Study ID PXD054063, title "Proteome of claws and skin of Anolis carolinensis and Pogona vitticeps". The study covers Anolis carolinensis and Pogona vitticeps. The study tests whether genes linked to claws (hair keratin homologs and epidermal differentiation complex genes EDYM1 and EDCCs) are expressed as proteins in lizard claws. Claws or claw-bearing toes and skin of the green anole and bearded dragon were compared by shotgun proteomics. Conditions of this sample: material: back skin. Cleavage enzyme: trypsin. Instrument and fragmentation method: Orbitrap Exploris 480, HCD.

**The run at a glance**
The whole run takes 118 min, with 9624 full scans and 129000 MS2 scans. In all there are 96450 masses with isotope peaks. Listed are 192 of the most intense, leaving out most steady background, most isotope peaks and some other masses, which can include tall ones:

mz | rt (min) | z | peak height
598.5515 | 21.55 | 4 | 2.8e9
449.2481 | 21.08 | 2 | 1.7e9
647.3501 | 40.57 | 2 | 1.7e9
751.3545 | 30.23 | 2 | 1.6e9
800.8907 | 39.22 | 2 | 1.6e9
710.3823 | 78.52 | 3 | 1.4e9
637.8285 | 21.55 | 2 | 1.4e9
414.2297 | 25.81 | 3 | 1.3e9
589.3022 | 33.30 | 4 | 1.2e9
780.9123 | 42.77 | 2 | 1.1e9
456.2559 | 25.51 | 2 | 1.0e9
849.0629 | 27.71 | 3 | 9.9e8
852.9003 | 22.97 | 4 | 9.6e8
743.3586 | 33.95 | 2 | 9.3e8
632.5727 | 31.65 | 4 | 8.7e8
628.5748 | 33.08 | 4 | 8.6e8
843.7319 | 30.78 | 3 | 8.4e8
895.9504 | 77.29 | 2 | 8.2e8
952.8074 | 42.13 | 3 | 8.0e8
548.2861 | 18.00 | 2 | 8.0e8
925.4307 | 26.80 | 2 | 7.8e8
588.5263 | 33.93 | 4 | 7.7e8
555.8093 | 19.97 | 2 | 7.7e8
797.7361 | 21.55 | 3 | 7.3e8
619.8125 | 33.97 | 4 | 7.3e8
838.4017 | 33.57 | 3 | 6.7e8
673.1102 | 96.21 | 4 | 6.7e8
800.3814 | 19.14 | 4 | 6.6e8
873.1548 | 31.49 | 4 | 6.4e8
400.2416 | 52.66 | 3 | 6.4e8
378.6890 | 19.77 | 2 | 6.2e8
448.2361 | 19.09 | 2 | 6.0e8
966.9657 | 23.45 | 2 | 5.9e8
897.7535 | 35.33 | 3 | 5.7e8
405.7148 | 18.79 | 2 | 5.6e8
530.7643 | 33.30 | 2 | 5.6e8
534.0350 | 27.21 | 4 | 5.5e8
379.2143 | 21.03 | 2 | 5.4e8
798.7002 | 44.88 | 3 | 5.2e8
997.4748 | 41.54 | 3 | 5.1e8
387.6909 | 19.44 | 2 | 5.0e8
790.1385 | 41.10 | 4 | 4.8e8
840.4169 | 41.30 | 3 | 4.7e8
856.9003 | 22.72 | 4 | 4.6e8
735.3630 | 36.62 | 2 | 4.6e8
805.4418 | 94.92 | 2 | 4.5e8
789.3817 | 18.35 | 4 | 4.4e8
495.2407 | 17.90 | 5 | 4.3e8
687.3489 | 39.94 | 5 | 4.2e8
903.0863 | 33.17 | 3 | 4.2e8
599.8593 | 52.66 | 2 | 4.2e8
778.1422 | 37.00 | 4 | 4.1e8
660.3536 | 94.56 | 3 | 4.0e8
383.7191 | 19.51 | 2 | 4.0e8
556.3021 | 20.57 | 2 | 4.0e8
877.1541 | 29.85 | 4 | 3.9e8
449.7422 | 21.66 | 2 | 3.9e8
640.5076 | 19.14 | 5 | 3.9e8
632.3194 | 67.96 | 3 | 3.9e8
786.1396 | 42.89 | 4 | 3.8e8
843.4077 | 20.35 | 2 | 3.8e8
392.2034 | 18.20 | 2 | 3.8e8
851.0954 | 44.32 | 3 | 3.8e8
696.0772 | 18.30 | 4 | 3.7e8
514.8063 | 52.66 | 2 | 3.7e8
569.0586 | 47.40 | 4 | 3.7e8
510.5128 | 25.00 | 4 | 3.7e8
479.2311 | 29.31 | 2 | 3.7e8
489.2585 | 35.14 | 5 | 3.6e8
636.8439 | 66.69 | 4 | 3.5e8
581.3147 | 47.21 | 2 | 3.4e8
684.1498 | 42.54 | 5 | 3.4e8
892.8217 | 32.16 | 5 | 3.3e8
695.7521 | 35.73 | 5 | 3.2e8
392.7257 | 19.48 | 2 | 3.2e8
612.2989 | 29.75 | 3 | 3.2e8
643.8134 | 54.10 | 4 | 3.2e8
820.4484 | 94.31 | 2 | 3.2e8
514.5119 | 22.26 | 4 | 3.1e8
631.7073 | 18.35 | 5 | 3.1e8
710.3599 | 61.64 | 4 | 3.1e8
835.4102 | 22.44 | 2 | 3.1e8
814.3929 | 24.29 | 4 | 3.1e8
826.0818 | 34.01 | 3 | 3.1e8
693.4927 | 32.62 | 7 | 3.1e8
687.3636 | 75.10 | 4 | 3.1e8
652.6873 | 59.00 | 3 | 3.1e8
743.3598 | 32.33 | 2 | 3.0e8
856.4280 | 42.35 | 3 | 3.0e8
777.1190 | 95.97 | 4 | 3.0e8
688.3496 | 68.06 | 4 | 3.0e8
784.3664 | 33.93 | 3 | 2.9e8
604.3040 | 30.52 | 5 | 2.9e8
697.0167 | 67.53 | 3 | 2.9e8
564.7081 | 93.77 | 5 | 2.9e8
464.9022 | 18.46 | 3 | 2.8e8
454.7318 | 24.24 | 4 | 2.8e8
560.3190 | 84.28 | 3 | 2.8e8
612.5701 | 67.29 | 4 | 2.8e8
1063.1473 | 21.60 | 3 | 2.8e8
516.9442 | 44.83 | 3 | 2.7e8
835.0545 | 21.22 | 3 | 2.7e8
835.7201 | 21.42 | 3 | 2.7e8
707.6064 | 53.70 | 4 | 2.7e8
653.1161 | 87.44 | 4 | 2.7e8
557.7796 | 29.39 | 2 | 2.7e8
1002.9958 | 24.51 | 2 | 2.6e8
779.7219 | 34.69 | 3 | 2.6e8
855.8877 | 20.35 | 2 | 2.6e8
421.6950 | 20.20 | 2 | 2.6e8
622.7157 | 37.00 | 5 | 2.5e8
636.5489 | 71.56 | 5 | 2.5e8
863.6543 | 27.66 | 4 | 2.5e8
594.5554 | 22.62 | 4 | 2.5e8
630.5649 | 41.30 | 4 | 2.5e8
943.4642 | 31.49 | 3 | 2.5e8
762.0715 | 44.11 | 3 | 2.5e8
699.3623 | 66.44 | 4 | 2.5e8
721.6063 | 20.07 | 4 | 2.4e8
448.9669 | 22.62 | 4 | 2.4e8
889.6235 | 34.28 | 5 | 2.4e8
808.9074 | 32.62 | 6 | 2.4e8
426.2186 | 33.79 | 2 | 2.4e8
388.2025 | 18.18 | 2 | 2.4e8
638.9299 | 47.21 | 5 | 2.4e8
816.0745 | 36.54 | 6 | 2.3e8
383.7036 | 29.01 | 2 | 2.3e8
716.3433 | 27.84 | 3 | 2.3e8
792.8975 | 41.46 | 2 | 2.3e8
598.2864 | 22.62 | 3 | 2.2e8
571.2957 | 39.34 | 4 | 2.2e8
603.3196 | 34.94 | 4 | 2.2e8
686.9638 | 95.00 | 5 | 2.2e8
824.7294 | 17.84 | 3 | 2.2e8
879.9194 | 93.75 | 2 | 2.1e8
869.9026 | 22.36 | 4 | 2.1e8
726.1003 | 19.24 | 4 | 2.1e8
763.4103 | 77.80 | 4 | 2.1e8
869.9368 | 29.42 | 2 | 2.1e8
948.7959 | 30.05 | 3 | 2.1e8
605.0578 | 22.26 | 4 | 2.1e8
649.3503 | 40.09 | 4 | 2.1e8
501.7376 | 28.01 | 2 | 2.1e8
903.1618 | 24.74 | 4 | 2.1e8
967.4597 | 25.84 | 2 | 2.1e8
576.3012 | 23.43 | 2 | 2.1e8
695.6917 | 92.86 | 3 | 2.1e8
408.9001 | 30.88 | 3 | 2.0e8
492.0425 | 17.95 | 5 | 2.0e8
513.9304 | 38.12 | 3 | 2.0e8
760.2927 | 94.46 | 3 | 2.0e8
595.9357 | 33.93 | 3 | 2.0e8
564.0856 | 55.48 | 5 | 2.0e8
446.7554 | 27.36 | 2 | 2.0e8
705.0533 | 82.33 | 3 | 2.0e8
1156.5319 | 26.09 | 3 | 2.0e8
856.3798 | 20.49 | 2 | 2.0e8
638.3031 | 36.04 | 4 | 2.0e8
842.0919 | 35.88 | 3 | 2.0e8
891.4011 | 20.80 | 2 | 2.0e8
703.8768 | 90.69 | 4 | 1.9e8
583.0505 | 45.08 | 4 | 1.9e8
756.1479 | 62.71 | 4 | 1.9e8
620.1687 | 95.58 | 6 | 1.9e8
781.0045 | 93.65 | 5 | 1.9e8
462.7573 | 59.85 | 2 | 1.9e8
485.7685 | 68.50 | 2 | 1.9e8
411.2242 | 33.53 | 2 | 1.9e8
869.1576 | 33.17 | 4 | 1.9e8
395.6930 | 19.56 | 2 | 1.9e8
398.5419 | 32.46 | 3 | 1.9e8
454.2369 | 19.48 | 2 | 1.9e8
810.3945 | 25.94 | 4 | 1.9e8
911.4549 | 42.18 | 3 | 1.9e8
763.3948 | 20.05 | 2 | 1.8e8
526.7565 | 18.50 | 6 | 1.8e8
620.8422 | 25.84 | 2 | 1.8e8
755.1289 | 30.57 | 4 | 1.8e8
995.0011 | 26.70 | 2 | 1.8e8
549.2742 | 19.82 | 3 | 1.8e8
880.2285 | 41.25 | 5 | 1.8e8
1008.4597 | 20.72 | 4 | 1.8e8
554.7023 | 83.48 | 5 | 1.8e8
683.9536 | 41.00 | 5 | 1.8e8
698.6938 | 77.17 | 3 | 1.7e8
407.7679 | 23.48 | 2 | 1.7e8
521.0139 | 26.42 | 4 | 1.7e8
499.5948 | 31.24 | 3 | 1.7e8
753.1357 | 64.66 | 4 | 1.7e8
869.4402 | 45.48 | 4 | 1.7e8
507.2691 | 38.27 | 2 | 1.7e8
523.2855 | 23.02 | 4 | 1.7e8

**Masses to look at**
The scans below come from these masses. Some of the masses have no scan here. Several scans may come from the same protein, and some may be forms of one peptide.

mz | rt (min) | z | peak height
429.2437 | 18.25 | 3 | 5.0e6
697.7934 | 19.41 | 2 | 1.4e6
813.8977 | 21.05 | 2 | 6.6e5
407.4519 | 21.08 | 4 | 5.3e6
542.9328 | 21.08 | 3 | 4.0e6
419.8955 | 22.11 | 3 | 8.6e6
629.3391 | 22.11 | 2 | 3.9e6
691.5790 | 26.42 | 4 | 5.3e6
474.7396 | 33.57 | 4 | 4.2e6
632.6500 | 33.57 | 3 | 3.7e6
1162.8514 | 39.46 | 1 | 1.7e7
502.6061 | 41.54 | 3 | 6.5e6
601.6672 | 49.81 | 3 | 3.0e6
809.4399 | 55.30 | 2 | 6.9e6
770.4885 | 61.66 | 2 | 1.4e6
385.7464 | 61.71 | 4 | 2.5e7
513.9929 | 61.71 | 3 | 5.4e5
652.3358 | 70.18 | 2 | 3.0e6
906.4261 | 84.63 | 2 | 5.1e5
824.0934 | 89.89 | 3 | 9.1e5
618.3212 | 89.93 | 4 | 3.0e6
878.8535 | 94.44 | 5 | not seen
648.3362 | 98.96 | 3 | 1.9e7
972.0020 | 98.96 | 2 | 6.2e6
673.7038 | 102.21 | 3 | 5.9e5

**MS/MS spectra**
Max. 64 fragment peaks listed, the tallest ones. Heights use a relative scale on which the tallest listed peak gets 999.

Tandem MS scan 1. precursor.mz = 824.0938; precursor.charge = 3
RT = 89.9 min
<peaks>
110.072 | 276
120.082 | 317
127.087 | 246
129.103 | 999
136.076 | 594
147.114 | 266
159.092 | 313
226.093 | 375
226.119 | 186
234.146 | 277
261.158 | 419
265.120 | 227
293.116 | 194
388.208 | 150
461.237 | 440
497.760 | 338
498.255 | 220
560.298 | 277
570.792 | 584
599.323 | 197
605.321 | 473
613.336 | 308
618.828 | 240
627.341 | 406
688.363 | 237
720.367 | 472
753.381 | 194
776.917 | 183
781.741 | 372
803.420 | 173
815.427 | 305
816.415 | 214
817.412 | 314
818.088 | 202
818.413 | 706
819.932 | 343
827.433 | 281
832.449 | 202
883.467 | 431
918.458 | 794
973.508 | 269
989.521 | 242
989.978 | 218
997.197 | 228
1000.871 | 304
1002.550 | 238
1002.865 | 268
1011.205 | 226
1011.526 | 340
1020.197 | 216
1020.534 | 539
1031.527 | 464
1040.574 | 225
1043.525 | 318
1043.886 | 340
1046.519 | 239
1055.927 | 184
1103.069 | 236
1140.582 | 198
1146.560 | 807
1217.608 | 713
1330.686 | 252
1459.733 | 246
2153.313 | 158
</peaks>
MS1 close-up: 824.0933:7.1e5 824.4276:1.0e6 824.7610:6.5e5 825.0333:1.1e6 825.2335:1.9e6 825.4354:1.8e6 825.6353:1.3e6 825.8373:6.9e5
Proposed sequence: RENKNLQQEIADLTEQVAEGGK
Reliability: almost certain, 99%
Ion assignments: y1-18 (129.103); y1 (147.114); y3 (261.158); y5 (461.237); b8-17^2+ (497.760); y6 (560.298); b9^2+ (570.792); b10-17^2+ (618.828); b10^2+ (627.341); y7 (688.363); b12^2+ (720.367); b13^2+ (776.917); y8 (817.412); p-18^3+ (818.088); p-17^3+ (818.413); b14^2+ (827.433); b7 (883.467); y9 (918.458); b8 (1011.526); y10 (1031.527); b9 (1140.582); y11 (1146.560); y12 (1217.608); y13 (1330.686); y14 (1459.733)

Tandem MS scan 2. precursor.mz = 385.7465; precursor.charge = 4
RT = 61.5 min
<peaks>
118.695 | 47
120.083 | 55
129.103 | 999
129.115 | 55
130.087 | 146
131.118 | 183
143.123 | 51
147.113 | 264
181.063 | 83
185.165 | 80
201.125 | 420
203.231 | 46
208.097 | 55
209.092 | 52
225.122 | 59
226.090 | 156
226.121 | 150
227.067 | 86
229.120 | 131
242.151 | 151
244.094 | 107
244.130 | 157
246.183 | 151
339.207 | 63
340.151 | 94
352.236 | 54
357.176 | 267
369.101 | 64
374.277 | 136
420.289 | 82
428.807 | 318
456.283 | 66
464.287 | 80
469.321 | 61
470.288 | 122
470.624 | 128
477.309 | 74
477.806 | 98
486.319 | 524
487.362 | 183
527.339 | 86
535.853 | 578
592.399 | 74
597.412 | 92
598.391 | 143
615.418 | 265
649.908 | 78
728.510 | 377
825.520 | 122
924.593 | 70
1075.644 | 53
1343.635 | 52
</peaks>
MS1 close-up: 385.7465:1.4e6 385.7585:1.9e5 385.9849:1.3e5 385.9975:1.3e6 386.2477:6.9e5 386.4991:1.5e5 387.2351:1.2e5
Proposed sequence: LQDLVDKLQLKVK
Reliability: almost certain, 99%
Ion assignments: y1-18 (129.103); y1-17 (130.087); y1 (147.113); internal DL-28 (201.125); b2-17 (225.122); internal DL (229.120); b2 (242.151); internal QD (244.094); internal DK (244.130); y2 (246.183); b3-17 (340.151); b3 (357.176); y3 (374.277); y7-17^2+ (420.289); y7^2+ (428.807); internal LVDK (456.283); y8-18^2+ (477.309); y8-17^2+ (477.806); y8^2+ (486.319); y4 (487.362); y9-17^2+ (527.339); y9^2+ (535.853); y10^2+ (592.399); y5-17 (598.391); y5 (615.418); y11^2+ (649.908); y6 (728.510)

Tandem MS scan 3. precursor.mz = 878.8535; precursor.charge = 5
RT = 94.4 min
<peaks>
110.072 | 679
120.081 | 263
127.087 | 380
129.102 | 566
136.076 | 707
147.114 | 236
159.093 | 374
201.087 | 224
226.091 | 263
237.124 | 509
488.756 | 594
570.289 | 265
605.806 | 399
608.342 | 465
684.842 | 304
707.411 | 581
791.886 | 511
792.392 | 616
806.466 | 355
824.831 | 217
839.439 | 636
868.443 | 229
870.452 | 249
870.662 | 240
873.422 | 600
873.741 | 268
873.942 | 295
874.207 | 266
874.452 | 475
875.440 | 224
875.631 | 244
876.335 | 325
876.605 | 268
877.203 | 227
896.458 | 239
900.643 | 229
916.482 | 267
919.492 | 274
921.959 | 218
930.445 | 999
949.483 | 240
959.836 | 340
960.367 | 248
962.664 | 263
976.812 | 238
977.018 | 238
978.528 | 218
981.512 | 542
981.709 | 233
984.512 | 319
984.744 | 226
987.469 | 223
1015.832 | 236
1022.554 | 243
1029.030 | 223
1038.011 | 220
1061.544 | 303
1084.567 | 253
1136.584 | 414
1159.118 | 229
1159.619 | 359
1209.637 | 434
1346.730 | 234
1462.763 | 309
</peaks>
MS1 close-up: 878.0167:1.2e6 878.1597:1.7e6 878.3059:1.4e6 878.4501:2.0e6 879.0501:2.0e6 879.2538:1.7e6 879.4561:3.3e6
Proposed sequence: AEAHFALVHYAGTVDYNITGWLEKNKDPLNDTVVGLYQK
Reliability: almost certain, 99%
Ion assignments: Imm-H (110.072); Imm-F (120.081); y1-18 (129.102); Imm-Y (136.076); y1 (147.114); Imm-W (159.093); b2 (201.087); b9^2+ (488.756); b10^2+ (570.289); b11^2+ (605.806); y5 (608.342); b13^2+ (684.842); y6 (707.411); b15^2+ (791.886); b15^2+ iso1 (792.392); y7 (806.466); b8 (839.439); b16^2+ (873.422); p-17^5+ (875.440); b24^3+ (896.458); b17^2+ (930.445); y9 (1022.554); y29^3+ (1084.567); y10 (1136.584); y20^2+ (1159.118); y20^2+ iso1 (1159.619); y21^2+ (1209.637); y12 (1346.730)

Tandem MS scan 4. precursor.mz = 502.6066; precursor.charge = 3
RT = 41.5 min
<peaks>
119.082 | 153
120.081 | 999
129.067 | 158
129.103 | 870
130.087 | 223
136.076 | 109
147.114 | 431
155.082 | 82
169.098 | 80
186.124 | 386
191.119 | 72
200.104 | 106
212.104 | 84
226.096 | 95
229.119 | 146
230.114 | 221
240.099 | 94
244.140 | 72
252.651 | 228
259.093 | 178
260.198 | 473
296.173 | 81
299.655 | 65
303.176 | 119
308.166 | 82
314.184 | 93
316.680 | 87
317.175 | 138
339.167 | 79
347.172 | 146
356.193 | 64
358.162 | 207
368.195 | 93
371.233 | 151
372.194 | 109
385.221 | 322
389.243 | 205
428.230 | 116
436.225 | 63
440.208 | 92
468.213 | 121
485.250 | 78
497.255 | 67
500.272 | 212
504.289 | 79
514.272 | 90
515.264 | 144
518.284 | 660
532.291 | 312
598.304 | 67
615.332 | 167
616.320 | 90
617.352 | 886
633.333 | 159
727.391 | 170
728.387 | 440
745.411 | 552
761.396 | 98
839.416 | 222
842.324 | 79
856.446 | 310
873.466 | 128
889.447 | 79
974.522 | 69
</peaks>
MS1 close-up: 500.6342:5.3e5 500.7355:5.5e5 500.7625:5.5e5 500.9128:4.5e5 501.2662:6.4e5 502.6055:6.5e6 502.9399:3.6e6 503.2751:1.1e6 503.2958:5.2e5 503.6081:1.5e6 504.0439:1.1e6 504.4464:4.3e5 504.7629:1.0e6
Proposed sequence: GKQAFTQQVEELK
Reliability: almost certain, 99%
Ion assignments: Imm-F (120.081); y1-18 (129.103); y1-17 (130.087); y1 (147.114); b2-17 (169.098); b2 (186.124); internal QA (200.104); internal TQ-18 (212.104); internal VE (229.119); internal TQ (230.114); internal EE (259.093); y2 (260.198); b3-18 (296.173); b6-18^2+ (308.166); b3 (314.184); b6^2+ (317.175); internal QAF (347.172); internal QQV (356.193); internal VEE (358.162); b4-17 (368.195); y3-18 (371.233); b7-18^2+ (372.194); b4 (385.221); y3 (389.243); y7-18^2+ (428.230); b8-18^2+ (436.225); y4-18 (500.272); b5-17 (515.264); y4 (518.284); b5 (532.291); b6-18 (615.332); y5 (617.352); b6 (633.333); y6-17 (728.387); y6 (745.411); b7 (761.396); y7-17 (856.446); y7 (873.466); b8 (889.447); y8 (974.522)

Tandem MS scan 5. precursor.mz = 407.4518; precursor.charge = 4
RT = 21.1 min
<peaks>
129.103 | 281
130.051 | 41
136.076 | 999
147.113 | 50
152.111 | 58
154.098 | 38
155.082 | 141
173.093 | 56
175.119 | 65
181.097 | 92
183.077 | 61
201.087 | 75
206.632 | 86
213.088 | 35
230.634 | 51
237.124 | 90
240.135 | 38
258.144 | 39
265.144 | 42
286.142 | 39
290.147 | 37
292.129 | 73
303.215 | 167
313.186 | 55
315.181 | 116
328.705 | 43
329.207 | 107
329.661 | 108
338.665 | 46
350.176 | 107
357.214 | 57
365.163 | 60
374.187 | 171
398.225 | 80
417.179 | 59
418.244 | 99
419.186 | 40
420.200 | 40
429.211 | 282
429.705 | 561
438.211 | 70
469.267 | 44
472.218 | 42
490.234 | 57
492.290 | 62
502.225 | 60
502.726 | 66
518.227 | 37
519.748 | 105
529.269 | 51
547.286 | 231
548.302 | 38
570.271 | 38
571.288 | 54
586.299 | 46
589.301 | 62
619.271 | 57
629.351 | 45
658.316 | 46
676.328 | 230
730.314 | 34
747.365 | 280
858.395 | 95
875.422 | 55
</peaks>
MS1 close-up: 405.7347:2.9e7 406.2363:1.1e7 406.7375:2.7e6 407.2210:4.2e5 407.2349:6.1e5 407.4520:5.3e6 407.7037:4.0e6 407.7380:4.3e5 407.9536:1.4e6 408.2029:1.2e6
Proposed sequence: VKEMTYQAEEDRK
Reliability: almost certain, 99%
Ion assignments: y1-18 (129.103); Imm-Y (136.076); y1 (147.113); y2^2+ (152.111); internal AE-28 (173.093); internal AE-18 (183.077); internal AE (201.087); internal KE-18 (240.135); internal KE (258.144); y4-18^2+ (265.144); internal YQ (292.129); y2 (303.215); y5-18^2+ (329.661); y5^2+ (338.665); b3 (357.214); y6^2+ (374.187); y3 (418.244); y7-18^2+ (429.211); y7-17^2+ (429.705); y7^2+ (438.211); internal KEMT (490.234); y8^2+ (519.748); y4-18 (529.269); y4 (547.286); y9^2+ (570.271); b5-18 (571.288); b5 (589.301); y5-18 (658.316); y5 (676.328); y6 (747.365); y7-17 (858.395); y7 (875.422)

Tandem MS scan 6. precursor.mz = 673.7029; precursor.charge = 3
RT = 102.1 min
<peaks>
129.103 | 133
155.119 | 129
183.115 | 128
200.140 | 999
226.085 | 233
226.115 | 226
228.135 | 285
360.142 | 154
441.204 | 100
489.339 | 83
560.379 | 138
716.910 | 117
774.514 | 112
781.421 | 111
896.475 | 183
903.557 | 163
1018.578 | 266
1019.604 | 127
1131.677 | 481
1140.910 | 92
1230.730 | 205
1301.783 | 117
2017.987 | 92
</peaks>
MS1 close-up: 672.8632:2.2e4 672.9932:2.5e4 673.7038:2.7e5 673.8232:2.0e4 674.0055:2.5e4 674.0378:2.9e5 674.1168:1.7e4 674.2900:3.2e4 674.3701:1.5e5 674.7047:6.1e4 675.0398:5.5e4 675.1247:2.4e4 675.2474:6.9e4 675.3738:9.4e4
Proposed sequence: NLTEEMAVLDETIAKLTK
Reliability: highly likely, 90%
Ion assignments: y1-18 (129.103); a2 (200.140); b2 (228.135); internal TEE (360.142); b4-17 (441.204); y4 (489.339); y5 (560.379); y13^2+ (716.910); y7 (774.514); y14^2+ (781.421); y16^2+ (896.475); y8 (903.557); y9 (1018.578); y10 (1131.677); y11 (1230.730); y12 (1301.783)

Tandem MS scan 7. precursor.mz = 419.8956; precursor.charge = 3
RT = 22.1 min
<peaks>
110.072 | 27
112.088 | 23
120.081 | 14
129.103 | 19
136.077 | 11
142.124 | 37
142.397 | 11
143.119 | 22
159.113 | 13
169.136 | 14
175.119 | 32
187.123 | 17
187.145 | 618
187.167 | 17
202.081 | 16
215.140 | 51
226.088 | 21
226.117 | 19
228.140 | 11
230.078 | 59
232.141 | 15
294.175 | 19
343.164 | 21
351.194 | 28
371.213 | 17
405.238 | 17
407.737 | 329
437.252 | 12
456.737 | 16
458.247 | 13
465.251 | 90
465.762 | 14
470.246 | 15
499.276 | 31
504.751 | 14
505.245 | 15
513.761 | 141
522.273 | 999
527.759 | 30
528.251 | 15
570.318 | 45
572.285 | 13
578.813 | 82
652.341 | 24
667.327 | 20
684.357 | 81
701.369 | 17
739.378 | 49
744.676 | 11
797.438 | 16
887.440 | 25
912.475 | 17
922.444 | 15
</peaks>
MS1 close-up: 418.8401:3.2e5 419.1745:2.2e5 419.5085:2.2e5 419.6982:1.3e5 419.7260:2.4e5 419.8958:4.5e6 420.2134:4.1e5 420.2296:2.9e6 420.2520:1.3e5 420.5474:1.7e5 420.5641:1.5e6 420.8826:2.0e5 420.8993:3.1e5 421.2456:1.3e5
Proposed sequence: TINDLNAQRGR
Reliability: almost certain, 99%
Ion assignments: Imm-R-17 (112.088); y1 (175.119); a2 (187.145); internal ND-28 (202.081); b2 (215.140); internal ND (230.078); y2 (232.141); y5^2+ (294.175); internal IND (343.164); y6^2+ (351.194); y3-17 (371.213); y7^2+ (407.737); y8-17^2+ (456.737); y8^2+ (465.251); internal NAQR (470.246); y4-17 (499.276); y9^2+ (522.273); y5-17 (570.318); y10^2+ (578.813); y6-17 (684.357); y7-17 (797.438); y8-17 (912.475)

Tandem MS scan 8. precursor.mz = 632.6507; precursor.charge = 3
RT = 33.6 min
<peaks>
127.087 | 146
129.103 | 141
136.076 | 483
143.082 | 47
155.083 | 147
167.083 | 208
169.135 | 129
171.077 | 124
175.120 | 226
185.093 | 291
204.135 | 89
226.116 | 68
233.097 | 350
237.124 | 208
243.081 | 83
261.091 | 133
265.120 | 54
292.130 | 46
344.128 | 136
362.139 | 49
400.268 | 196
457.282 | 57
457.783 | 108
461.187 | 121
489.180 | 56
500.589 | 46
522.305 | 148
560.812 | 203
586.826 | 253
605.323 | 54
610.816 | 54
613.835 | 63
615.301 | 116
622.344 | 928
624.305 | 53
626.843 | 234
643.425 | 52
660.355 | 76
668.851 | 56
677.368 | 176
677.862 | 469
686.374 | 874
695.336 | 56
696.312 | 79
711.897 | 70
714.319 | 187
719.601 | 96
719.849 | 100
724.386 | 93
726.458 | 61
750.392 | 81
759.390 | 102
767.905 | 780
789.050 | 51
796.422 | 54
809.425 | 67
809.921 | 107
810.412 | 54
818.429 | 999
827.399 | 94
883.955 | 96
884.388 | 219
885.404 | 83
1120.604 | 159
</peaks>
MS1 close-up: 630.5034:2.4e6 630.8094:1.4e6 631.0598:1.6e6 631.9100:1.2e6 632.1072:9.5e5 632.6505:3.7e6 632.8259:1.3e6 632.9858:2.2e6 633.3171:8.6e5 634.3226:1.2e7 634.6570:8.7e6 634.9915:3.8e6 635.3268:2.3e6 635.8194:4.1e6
Proposed sequence: EMTYQAEEDRKNILR
Reliability: almost certain, 99%
Ion assignments: Imm-Y (136.076); y1 (175.120); a2 (233.097); internal TY-28 (237.124); b2-18 (243.081); b2 (261.091); internal TY (265.120); internal YQ (292.130); b3-18 (344.128); b3 (362.139); y6^2+ (400.268); y7^2+ (457.783); y8^2+ (522.305); y9^2+ (586.826); y10-17^2+ (613.835); y10^2+ (622.344); y5 (643.425); y11-18^2+ (677.368); y11-17^2+ (677.862); y11^2+ (686.374); y12-17^2+ (759.390); y12^2+ (767.905); y13-18^2+ (809.425); y13-17^2+ (809.921); y13^2+ (818.429); y14^2+ (883.955)

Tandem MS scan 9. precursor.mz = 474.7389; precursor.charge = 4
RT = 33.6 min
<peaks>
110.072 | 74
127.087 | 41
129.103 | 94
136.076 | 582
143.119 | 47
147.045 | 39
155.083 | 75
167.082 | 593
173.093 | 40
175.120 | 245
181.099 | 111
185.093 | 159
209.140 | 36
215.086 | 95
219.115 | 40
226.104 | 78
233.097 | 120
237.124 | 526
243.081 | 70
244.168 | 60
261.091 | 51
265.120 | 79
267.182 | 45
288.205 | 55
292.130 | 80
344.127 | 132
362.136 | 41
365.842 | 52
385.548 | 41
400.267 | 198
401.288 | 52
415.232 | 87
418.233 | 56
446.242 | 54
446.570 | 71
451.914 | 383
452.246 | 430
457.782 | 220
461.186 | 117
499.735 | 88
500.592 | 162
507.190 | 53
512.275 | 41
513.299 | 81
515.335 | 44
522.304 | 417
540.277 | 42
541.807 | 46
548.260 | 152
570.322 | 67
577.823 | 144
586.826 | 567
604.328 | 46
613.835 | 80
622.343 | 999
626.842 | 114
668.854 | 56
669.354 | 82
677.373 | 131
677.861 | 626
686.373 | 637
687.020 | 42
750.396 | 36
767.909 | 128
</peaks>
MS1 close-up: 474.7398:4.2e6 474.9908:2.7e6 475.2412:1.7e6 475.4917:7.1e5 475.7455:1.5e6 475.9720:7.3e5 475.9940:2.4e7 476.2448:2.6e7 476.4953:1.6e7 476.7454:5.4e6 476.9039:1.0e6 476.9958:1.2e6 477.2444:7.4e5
The same neutral mass as scan 8, at another charge and at about the same time. The peaks in common include that scan's y1, y6^2+, y7^2+, y8^2+, y9^2+, y10^2+, y11^2+ and y12^2+.
Proposed sequence: EMTYQAEEDRKNILR
Reliability: almost certain, 99%
Ion assignments: Imm-Y (136.076); y1 (175.120); a2 (233.097); internal TY-28 (237.124); b2-18 (243.081); b2 (261.091); internal TY (265.120); y6^3+ (267.182); y2 (288.205); internal YQ (292.130); b3-18 (344.127); b3 (362.136); y6^2+ (400.267); y3 (401.288); y10^3+ (415.232); y7^2+ (457.782); b4-18 (507.190); y12^3+ (512.275); y8-18^2+ (513.299); y4 (515.335); y8^2+ (522.304); y9-18^2+ (577.823); y9^2+ (586.826); y10-17^2+ (613.835); y10^2+ (622.343); y11-18^2+ (677.373); y11-17^2+ (677.861); y11^2+ (686.373); y12^2+ (767.909)

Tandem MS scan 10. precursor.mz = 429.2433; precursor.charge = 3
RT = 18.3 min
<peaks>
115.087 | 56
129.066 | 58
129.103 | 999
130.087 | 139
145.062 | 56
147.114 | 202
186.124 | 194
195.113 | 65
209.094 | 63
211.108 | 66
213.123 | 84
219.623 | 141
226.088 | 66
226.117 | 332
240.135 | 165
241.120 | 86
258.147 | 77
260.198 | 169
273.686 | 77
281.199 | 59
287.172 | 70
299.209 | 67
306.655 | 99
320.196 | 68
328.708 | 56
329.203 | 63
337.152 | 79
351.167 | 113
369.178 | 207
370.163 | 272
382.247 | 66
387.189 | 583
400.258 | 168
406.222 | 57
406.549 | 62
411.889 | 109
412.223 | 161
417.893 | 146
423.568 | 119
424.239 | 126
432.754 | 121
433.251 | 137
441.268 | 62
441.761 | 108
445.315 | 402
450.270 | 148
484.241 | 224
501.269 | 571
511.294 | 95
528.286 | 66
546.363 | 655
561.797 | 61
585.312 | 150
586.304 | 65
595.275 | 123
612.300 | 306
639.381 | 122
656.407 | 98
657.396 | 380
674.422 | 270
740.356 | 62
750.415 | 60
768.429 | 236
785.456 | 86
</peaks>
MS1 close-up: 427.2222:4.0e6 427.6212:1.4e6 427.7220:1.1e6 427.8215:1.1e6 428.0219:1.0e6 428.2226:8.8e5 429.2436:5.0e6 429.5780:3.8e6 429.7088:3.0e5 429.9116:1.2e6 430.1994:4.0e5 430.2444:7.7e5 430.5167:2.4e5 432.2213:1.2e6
Proposed sequence: KEEPQQTGKLK
Reliability: almost certain, 99%
Ion assignments: y1-18 (129.103); y1-17 (130.087); y1 (147.114); internal GK (186.124); b2-18 (240.135); b2-17 (241.120); b2 (258.147); y2 (260.198); y5^2+ (273.686); internal TGK (287.172); internal GKL (299.209); b5^2+ (306.655); y6-18^2+ (328.708); y6-17^2+ (329.203); b3-18 (369.178); b3-17 (370.163); b3 (387.189); internal TGKL (400.258); p-17^3+ (423.568); y8-18^2+ (441.268); y8-17^2+ (441.761); y4 (445.315); y8^2+ (450.270); b4 (484.241); y5 (546.363); b10-17^2+ (561.797); b5-17 (595.275); b5 (612.300); y6-18 (656.407); y6-17 (657.396); y6 (674.422); b6 (740.356); y7-17 (785.456)

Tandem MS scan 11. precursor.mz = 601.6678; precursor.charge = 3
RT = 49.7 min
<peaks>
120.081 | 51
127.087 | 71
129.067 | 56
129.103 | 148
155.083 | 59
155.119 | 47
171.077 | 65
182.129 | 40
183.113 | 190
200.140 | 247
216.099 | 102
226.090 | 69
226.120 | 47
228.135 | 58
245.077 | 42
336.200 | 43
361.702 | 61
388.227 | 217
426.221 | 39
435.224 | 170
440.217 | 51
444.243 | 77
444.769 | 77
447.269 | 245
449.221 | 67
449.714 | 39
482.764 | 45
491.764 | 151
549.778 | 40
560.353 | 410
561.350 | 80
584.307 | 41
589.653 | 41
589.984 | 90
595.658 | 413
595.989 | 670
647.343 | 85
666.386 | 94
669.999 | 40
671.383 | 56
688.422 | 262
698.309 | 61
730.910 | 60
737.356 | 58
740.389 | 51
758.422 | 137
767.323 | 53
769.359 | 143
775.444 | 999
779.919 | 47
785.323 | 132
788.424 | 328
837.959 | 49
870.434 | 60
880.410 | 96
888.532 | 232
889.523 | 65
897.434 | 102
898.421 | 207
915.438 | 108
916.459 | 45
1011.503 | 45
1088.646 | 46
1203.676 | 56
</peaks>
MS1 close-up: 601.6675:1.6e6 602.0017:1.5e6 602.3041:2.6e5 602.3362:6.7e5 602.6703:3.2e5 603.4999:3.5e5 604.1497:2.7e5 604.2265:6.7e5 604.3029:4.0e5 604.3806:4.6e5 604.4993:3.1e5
Proposed sequence: QVDEKDSLISQLSRGK
Reliability: highly likely, 90%
Ion assignments: y1-18 (129.103); a2 (200.140); internal SQ (216.099); b2 (228.135); internal DE (245.077); y6-17^2+ (336.200); y7^2+ (388.227); y8^2+ (444.769); y4 (447.269); b8-18^2+ (449.221); b8-17^2+ (449.714); y5 (560.353); p-18^3+ (595.658); p-17^3+ (595.989); y12^2+ (666.386); y6-17 (671.383); b6-17 (698.309); y13^2+ (730.910); y7-17 (758.422); y7 (775.444); y14^2+ (788.424); y15^2+ (837.959); y8 (888.532); b8-18 (897.434); b8-17 (898.421); b8 (915.438); b9-17 (1011.503); y10 (1088.646); y11 (1203.676)

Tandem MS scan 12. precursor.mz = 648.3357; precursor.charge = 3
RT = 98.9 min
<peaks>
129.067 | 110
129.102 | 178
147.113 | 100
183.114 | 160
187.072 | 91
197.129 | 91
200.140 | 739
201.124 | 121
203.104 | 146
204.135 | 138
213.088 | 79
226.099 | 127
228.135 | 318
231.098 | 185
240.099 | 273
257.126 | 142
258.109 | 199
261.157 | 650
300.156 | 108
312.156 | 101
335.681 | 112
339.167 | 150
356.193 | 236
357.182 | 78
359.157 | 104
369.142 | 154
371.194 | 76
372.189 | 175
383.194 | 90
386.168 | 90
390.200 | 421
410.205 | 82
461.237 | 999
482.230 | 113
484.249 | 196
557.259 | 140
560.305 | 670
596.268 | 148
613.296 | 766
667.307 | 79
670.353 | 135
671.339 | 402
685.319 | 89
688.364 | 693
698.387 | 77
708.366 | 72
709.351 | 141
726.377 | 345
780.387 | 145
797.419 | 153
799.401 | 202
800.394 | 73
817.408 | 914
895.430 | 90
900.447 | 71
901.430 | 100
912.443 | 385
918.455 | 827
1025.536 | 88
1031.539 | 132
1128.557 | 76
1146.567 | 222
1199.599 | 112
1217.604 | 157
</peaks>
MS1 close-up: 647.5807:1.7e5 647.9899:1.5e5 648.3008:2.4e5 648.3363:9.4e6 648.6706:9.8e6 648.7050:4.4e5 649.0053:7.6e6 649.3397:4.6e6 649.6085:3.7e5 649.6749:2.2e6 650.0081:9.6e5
Compared with scan 1, the neutral mass is about 527.27 Da lighter. The peaks in common include scan 1's y5, y6, y7, y8, y9, y10, y11 and y12. Moved by the same mass: that scan's b7 to 356.193 (b3 here), b8 to 484.249 (b4 here), b9 to 613.296 (b5 here).
Proposed sequence: NLQQEIADLTEQVAEGGK
Reliability: almost certain, 99%
Ion assignments: y1-18 (129.102); y1 (147.113); internal AD (187.072); a2 (200.140); internal TE-28 (203.104); y2 (204.135); internal TE-18 (213.088); b2 (228.135); internal TE (231.098); internal QE-18 (240.099); internal QQ (257.126); internal QE (258.109); y3 (261.157); internal IAD (300.156); y7-18^2+ (335.681); b3-17 (339.167); b3 (356.193); internal TEQ (359.157); internal QEI (371.194); y4-18 (372.189); internal QQE (386.168); y4 (390.200); y5 (461.237); b4 (484.249); y6 (560.305); b5-17 (596.268); b5 (613.296); y7-18 (670.353); y7-17 (671.339); y7 (688.364); a6 (698.387); b6-18 (708.366); b6-17 (709.351); b6 (726.377); b7-17 (780.387); b7 (797.419); y8-18 (799.401); y8 (817.408); y9-18 (900.447); y9-17 (901.430); b8 (912.443); y9 (918.455); b9 (1025.536); y10 (1031.539); y11-18 (1128.557); y11 (1146.567); y12-18 (1199.599); y12 (1217.604)

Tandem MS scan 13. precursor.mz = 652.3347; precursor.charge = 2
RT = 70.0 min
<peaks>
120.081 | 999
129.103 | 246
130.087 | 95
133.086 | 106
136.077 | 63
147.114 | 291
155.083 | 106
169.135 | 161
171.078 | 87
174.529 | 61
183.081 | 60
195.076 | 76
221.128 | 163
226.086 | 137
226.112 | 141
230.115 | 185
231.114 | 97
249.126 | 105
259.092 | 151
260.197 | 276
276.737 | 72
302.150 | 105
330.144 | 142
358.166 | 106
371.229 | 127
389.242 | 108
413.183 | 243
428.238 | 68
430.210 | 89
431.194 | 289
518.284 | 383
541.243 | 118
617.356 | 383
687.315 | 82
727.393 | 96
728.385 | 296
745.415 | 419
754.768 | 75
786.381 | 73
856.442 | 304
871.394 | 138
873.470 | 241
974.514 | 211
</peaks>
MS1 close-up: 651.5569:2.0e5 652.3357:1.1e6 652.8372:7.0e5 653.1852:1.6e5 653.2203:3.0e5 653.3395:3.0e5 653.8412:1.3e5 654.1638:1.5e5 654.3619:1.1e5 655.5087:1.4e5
Against scan 4, the neutral mass is about 202.14 Da lighter. Shared peaks include that scan's y1, y2, y3, y4, y5, y6, y7 and y8. Shifted by that mass: that scan's b5 to 330.144 (b3 here), b6 to 431.194 (b4 here), b8 to 687.315 (b6 here).
Proposed sequence: [-17.0265]-QAFTQQVEELK
Reliability: almost certain, 99%
Ion assignments: Imm-F (120.081); y1-18 (129.103); y1-17 (130.087); y1 (147.114); a2 (155.083); internal FT-28 (221.128); internal TQ (230.115); internal FT-18 (231.114); internal FT (249.126); internal EE (259.092); y2 (260.197); a3 (302.150); b3 (330.144); y3-18 (371.229); y3 (389.242); b4-18 (413.183); y7-18^2+ (428.238); b4 (431.194); y4 (518.284); b5-18 (541.243); y5 (617.356); b6 (687.315); y6-18 (727.393); y6-17 (728.385); y6 (745.415); b7 (786.381); y7-17 (856.442); y7 (873.470); y8 (974.514)

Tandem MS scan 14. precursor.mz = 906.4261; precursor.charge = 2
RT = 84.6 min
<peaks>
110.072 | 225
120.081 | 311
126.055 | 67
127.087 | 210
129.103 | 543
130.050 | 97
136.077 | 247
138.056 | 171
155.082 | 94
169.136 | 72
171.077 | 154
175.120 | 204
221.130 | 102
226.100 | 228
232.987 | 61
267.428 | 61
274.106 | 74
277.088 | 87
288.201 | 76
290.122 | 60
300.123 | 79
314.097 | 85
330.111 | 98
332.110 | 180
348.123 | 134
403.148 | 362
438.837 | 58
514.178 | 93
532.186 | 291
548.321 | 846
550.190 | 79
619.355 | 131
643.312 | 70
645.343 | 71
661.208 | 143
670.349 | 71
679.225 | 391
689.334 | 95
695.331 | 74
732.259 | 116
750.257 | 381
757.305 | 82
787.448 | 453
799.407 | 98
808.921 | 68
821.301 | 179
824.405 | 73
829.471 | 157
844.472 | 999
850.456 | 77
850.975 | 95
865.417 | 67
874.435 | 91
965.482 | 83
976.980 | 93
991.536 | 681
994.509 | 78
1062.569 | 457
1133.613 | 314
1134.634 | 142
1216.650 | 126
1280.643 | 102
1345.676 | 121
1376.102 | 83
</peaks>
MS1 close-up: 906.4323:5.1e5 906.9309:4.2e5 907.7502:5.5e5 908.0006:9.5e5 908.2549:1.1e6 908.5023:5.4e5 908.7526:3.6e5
Proposed sequence: [+42.0106]-SSDAEM[+15.9949]AAFGPAAPYLR
Reliability: almost certain, 99%
Ion assignments: Imm-F (120.081); internal GP-28 (127.087); b1 (130.050); Imm-Y (136.077); internal GP (155.082); y1 (175.120); internal SDA (274.106); internal EM[+15.9949] (277.088); y2 (288.201); b3-18 (314.097); internal AEM[+15.9949]-18 (330.111); b3 (332.110); internal AEM[+15.9949] (348.123); b4 (403.148); b5-18 (514.178); b5 (532.186); y4 (548.321); y5 (619.355); b6-18 (661.208); b6 (679.225); b7-18 (732.259); b7 (750.257); b8-64 (757.305); y7 (787.448); b8 (821.301); y8 (844.472); y9 (991.536); y10 (1062.569); y11 (1133.613); y12-64 (1216.650); y12 (1280.643)

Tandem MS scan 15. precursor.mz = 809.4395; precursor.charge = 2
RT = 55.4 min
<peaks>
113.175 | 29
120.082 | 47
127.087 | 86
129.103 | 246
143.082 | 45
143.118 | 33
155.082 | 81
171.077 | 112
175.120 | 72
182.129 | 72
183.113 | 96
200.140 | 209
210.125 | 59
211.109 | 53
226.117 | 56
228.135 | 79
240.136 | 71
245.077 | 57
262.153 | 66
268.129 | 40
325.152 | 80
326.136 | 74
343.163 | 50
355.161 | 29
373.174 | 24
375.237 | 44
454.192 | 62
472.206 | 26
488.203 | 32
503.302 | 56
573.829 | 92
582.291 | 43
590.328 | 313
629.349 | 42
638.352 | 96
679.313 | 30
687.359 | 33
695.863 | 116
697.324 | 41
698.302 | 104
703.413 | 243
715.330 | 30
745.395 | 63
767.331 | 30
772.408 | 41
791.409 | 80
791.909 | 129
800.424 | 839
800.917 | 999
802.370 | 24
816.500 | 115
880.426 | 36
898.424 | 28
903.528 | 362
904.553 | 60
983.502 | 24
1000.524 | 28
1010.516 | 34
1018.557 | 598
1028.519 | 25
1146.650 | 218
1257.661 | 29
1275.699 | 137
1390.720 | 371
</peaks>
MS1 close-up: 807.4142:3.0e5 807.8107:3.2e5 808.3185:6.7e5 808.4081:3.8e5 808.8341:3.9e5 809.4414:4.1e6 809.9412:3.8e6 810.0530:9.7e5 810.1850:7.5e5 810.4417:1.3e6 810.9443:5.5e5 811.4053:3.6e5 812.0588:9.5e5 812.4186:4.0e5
Against scan 11, the neutral mass is about 185.12 Da lighter. Recurring here: scan 11's b2. Shifted by that mass: scan 11's y4 to 262.153 (y2 here), y5 to 375.237 (y3 here), y7 to 590.328 (y5 here), y8 to 703.413 (y6 here), y10 to 903.528 (y8 here).
Proposed sequence: QVDEKDSLISQLSR
Reliability: highly likely, 90%
Ion assignments: y1 (175.120); a2 (200.140); b2-18 (210.125); b2-17 (211.109); b2 (228.135); internal DE (245.077); y2 (262.153); b3-18 (325.152); b3-17 (326.136); b3 (343.163); internal DEK-18 (355.161); internal DEK (373.174); y3 (375.237); b4-18 (454.192); b4 (472.206); internal DEKD (488.203); y10^2+ (573.829); b5-18 (582.291); y5 (590.328); y11-18^2+ (629.349); y11^2+ (638.352); y12-17^2+ (687.359); y12^2+ (695.863); b6-18 (697.324); b6-17 (698.302); y6 (703.413); b6 (715.330); y13^2+ (745.395); p-18^2+ (800.424); p-17^2+ (800.917); b7 (802.370); y7 (816.500); b8-17 (898.424); y8 (903.528); b9-18 (1010.516); y9 (1018.557); b9 (1028.519); y10 (1146.650); y11 (1275.699); y12 (1390.720)

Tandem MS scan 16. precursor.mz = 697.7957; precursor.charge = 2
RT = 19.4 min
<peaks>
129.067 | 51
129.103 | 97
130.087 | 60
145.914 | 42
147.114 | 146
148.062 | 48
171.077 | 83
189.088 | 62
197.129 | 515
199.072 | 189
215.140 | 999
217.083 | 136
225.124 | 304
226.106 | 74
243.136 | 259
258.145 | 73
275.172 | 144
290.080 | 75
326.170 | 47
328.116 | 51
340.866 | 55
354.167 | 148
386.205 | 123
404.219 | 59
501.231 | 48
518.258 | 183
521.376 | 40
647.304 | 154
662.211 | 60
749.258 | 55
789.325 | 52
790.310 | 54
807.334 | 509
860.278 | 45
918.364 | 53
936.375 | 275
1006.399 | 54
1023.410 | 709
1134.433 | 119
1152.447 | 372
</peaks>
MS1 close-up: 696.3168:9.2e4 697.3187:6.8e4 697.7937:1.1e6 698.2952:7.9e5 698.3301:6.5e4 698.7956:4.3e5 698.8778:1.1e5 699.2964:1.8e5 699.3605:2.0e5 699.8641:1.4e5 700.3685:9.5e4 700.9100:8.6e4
Proposed sequence: ELESEC[+57.0215]ENEQK
Reliability: almost certain, 99%
Ion assignments: y1-18 (129.103); y1-17 (130.087); y1 (147.114); internal ES-28 (189.088); internal ES-18 (199.072); a2 (215.140); internal ES (217.083); b2-18 (225.124); b2 (243.136); y2-17 (258.145); y2 (275.172); internal EC[+57.0215] (290.080); b3-18 (354.167); y3-18 (386.205); y3 (404.219); y4-17 (501.231); y4 (518.258); y5 (647.304); y6-18 (789.325); y6-17 (790.310); y6 (807.334); y7-18 (918.364); y7 (936.375); y8 (1023.410); y9-18 (1134.433); y9 (1152.447)

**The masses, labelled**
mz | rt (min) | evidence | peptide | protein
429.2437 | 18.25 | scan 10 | KEEPQQTGKLK | a variant or close relative of Myosin-4-like (A0ABM5FMB9)
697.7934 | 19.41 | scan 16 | ELESEC[+57.0215]ENEQK | a variant or close relative of Myosin-4-like (A0ABM5FMB9)
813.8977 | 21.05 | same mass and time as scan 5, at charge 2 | VKEMTYQAEEDRK | a variant or close relative of Myosin-4-like (A0ABM5FMB9)
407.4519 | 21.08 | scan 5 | VKEMTYQAEEDRK | a variant or close relative of Myosin-4-like (A0ABM5FMB9)
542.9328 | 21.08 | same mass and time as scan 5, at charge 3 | VKEMTYQAEEDRK | a variant or close relative of Myosin-4-like (A0ABM5FMB9)
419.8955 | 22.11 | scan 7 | TINDLNAQRGR | a variant or close relative of Myosin-4-like (A0ABM5FMB9)
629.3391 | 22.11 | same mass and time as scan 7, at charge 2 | TINDLNAQRGR | a variant or close relative of Myosin-4-like (A0ABM5FMB9)
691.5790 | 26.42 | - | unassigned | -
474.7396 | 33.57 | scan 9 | EMTYQAEEDRKNILR | a variant or close relative of Myosin-4-like (A0ABM5FMB9)
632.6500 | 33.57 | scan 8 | EMTYQAEEDRKNILR | a variant or close relative of Myosin-4-like (A0ABM5FMB9)
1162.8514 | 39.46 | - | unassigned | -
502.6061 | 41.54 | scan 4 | GKQAFTQQVEELK | a variant or close relative of Myosin-4-like (A0ABM5FMB9)
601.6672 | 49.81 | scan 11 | QVDEKDSLISQLSRGK | a variant or close relative of Myosin-4-like (A0ABM5FMB9)
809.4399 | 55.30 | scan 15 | QVDEKDSLISQLSR | a variant or close relative of Myosin-4-like (A0ABM5FMB9)
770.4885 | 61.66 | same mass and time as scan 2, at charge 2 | LQDLVDKLQLKVK | a variant or close relative of Myosin-4-like (A0ABM5FMB9)
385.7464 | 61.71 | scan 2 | LQDLVDKLQLKVK | a variant or close relative of Myosin-4-like (A0ABM5FMB9)
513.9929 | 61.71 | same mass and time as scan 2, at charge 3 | LQDLVDKLQLKVK | a variant or close relative of Myosin-4-like (A0ABM5FMB9)
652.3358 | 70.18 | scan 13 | [-17.0265]-QAFTQQVEELK | a variant or close relative of Myosin-4-like (A0ABM5FMB9)
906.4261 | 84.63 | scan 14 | [+42.0106]-SSDAEM[+15.9949]AAFGPAAPYLR | a variant or close relative of Myosin-4-like (A0ABM5FMB9)
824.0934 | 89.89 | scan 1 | RENKNLQQEIADLTEQVAEGGK | a variant or close relative of Myosin-4-like (A0ABM5FMB9)
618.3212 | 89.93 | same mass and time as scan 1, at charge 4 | RENKNLQQEIADLTEQVAEGGK | a variant or close relative of Myosin-4-like (A0ABM5FMB9)
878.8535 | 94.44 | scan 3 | AEAHFALVHYAGTVDYNITGWLEKNKDPLNDTVVGLYQK | a variant or close relative of Myosin-4-like (A0ABM5FMB9)
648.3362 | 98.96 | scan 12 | NLQQEIADLTEQVAEGGK | a variant or close relative of Myosin-4-like (A0ABM5FMB9)
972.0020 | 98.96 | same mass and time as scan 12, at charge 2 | NLQQEIADLTEQVAEGGK | a variant or close relative of Myosin-4-like (A0ABM5FMB9)
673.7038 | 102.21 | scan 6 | NLTEEMAVLDETIAKLTK | a variant or close relative of Myosin-4-like (A0ABM5FMB9)

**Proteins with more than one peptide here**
- Scans 1, 2, 3, 4, 5, 6, 7, 8, 9, 10, 11, 12, 13, 14, 15 and 16: 15 peptides of Myosin-4-like (LOC110075058, A0ABM5FMB9) or of its close relatives.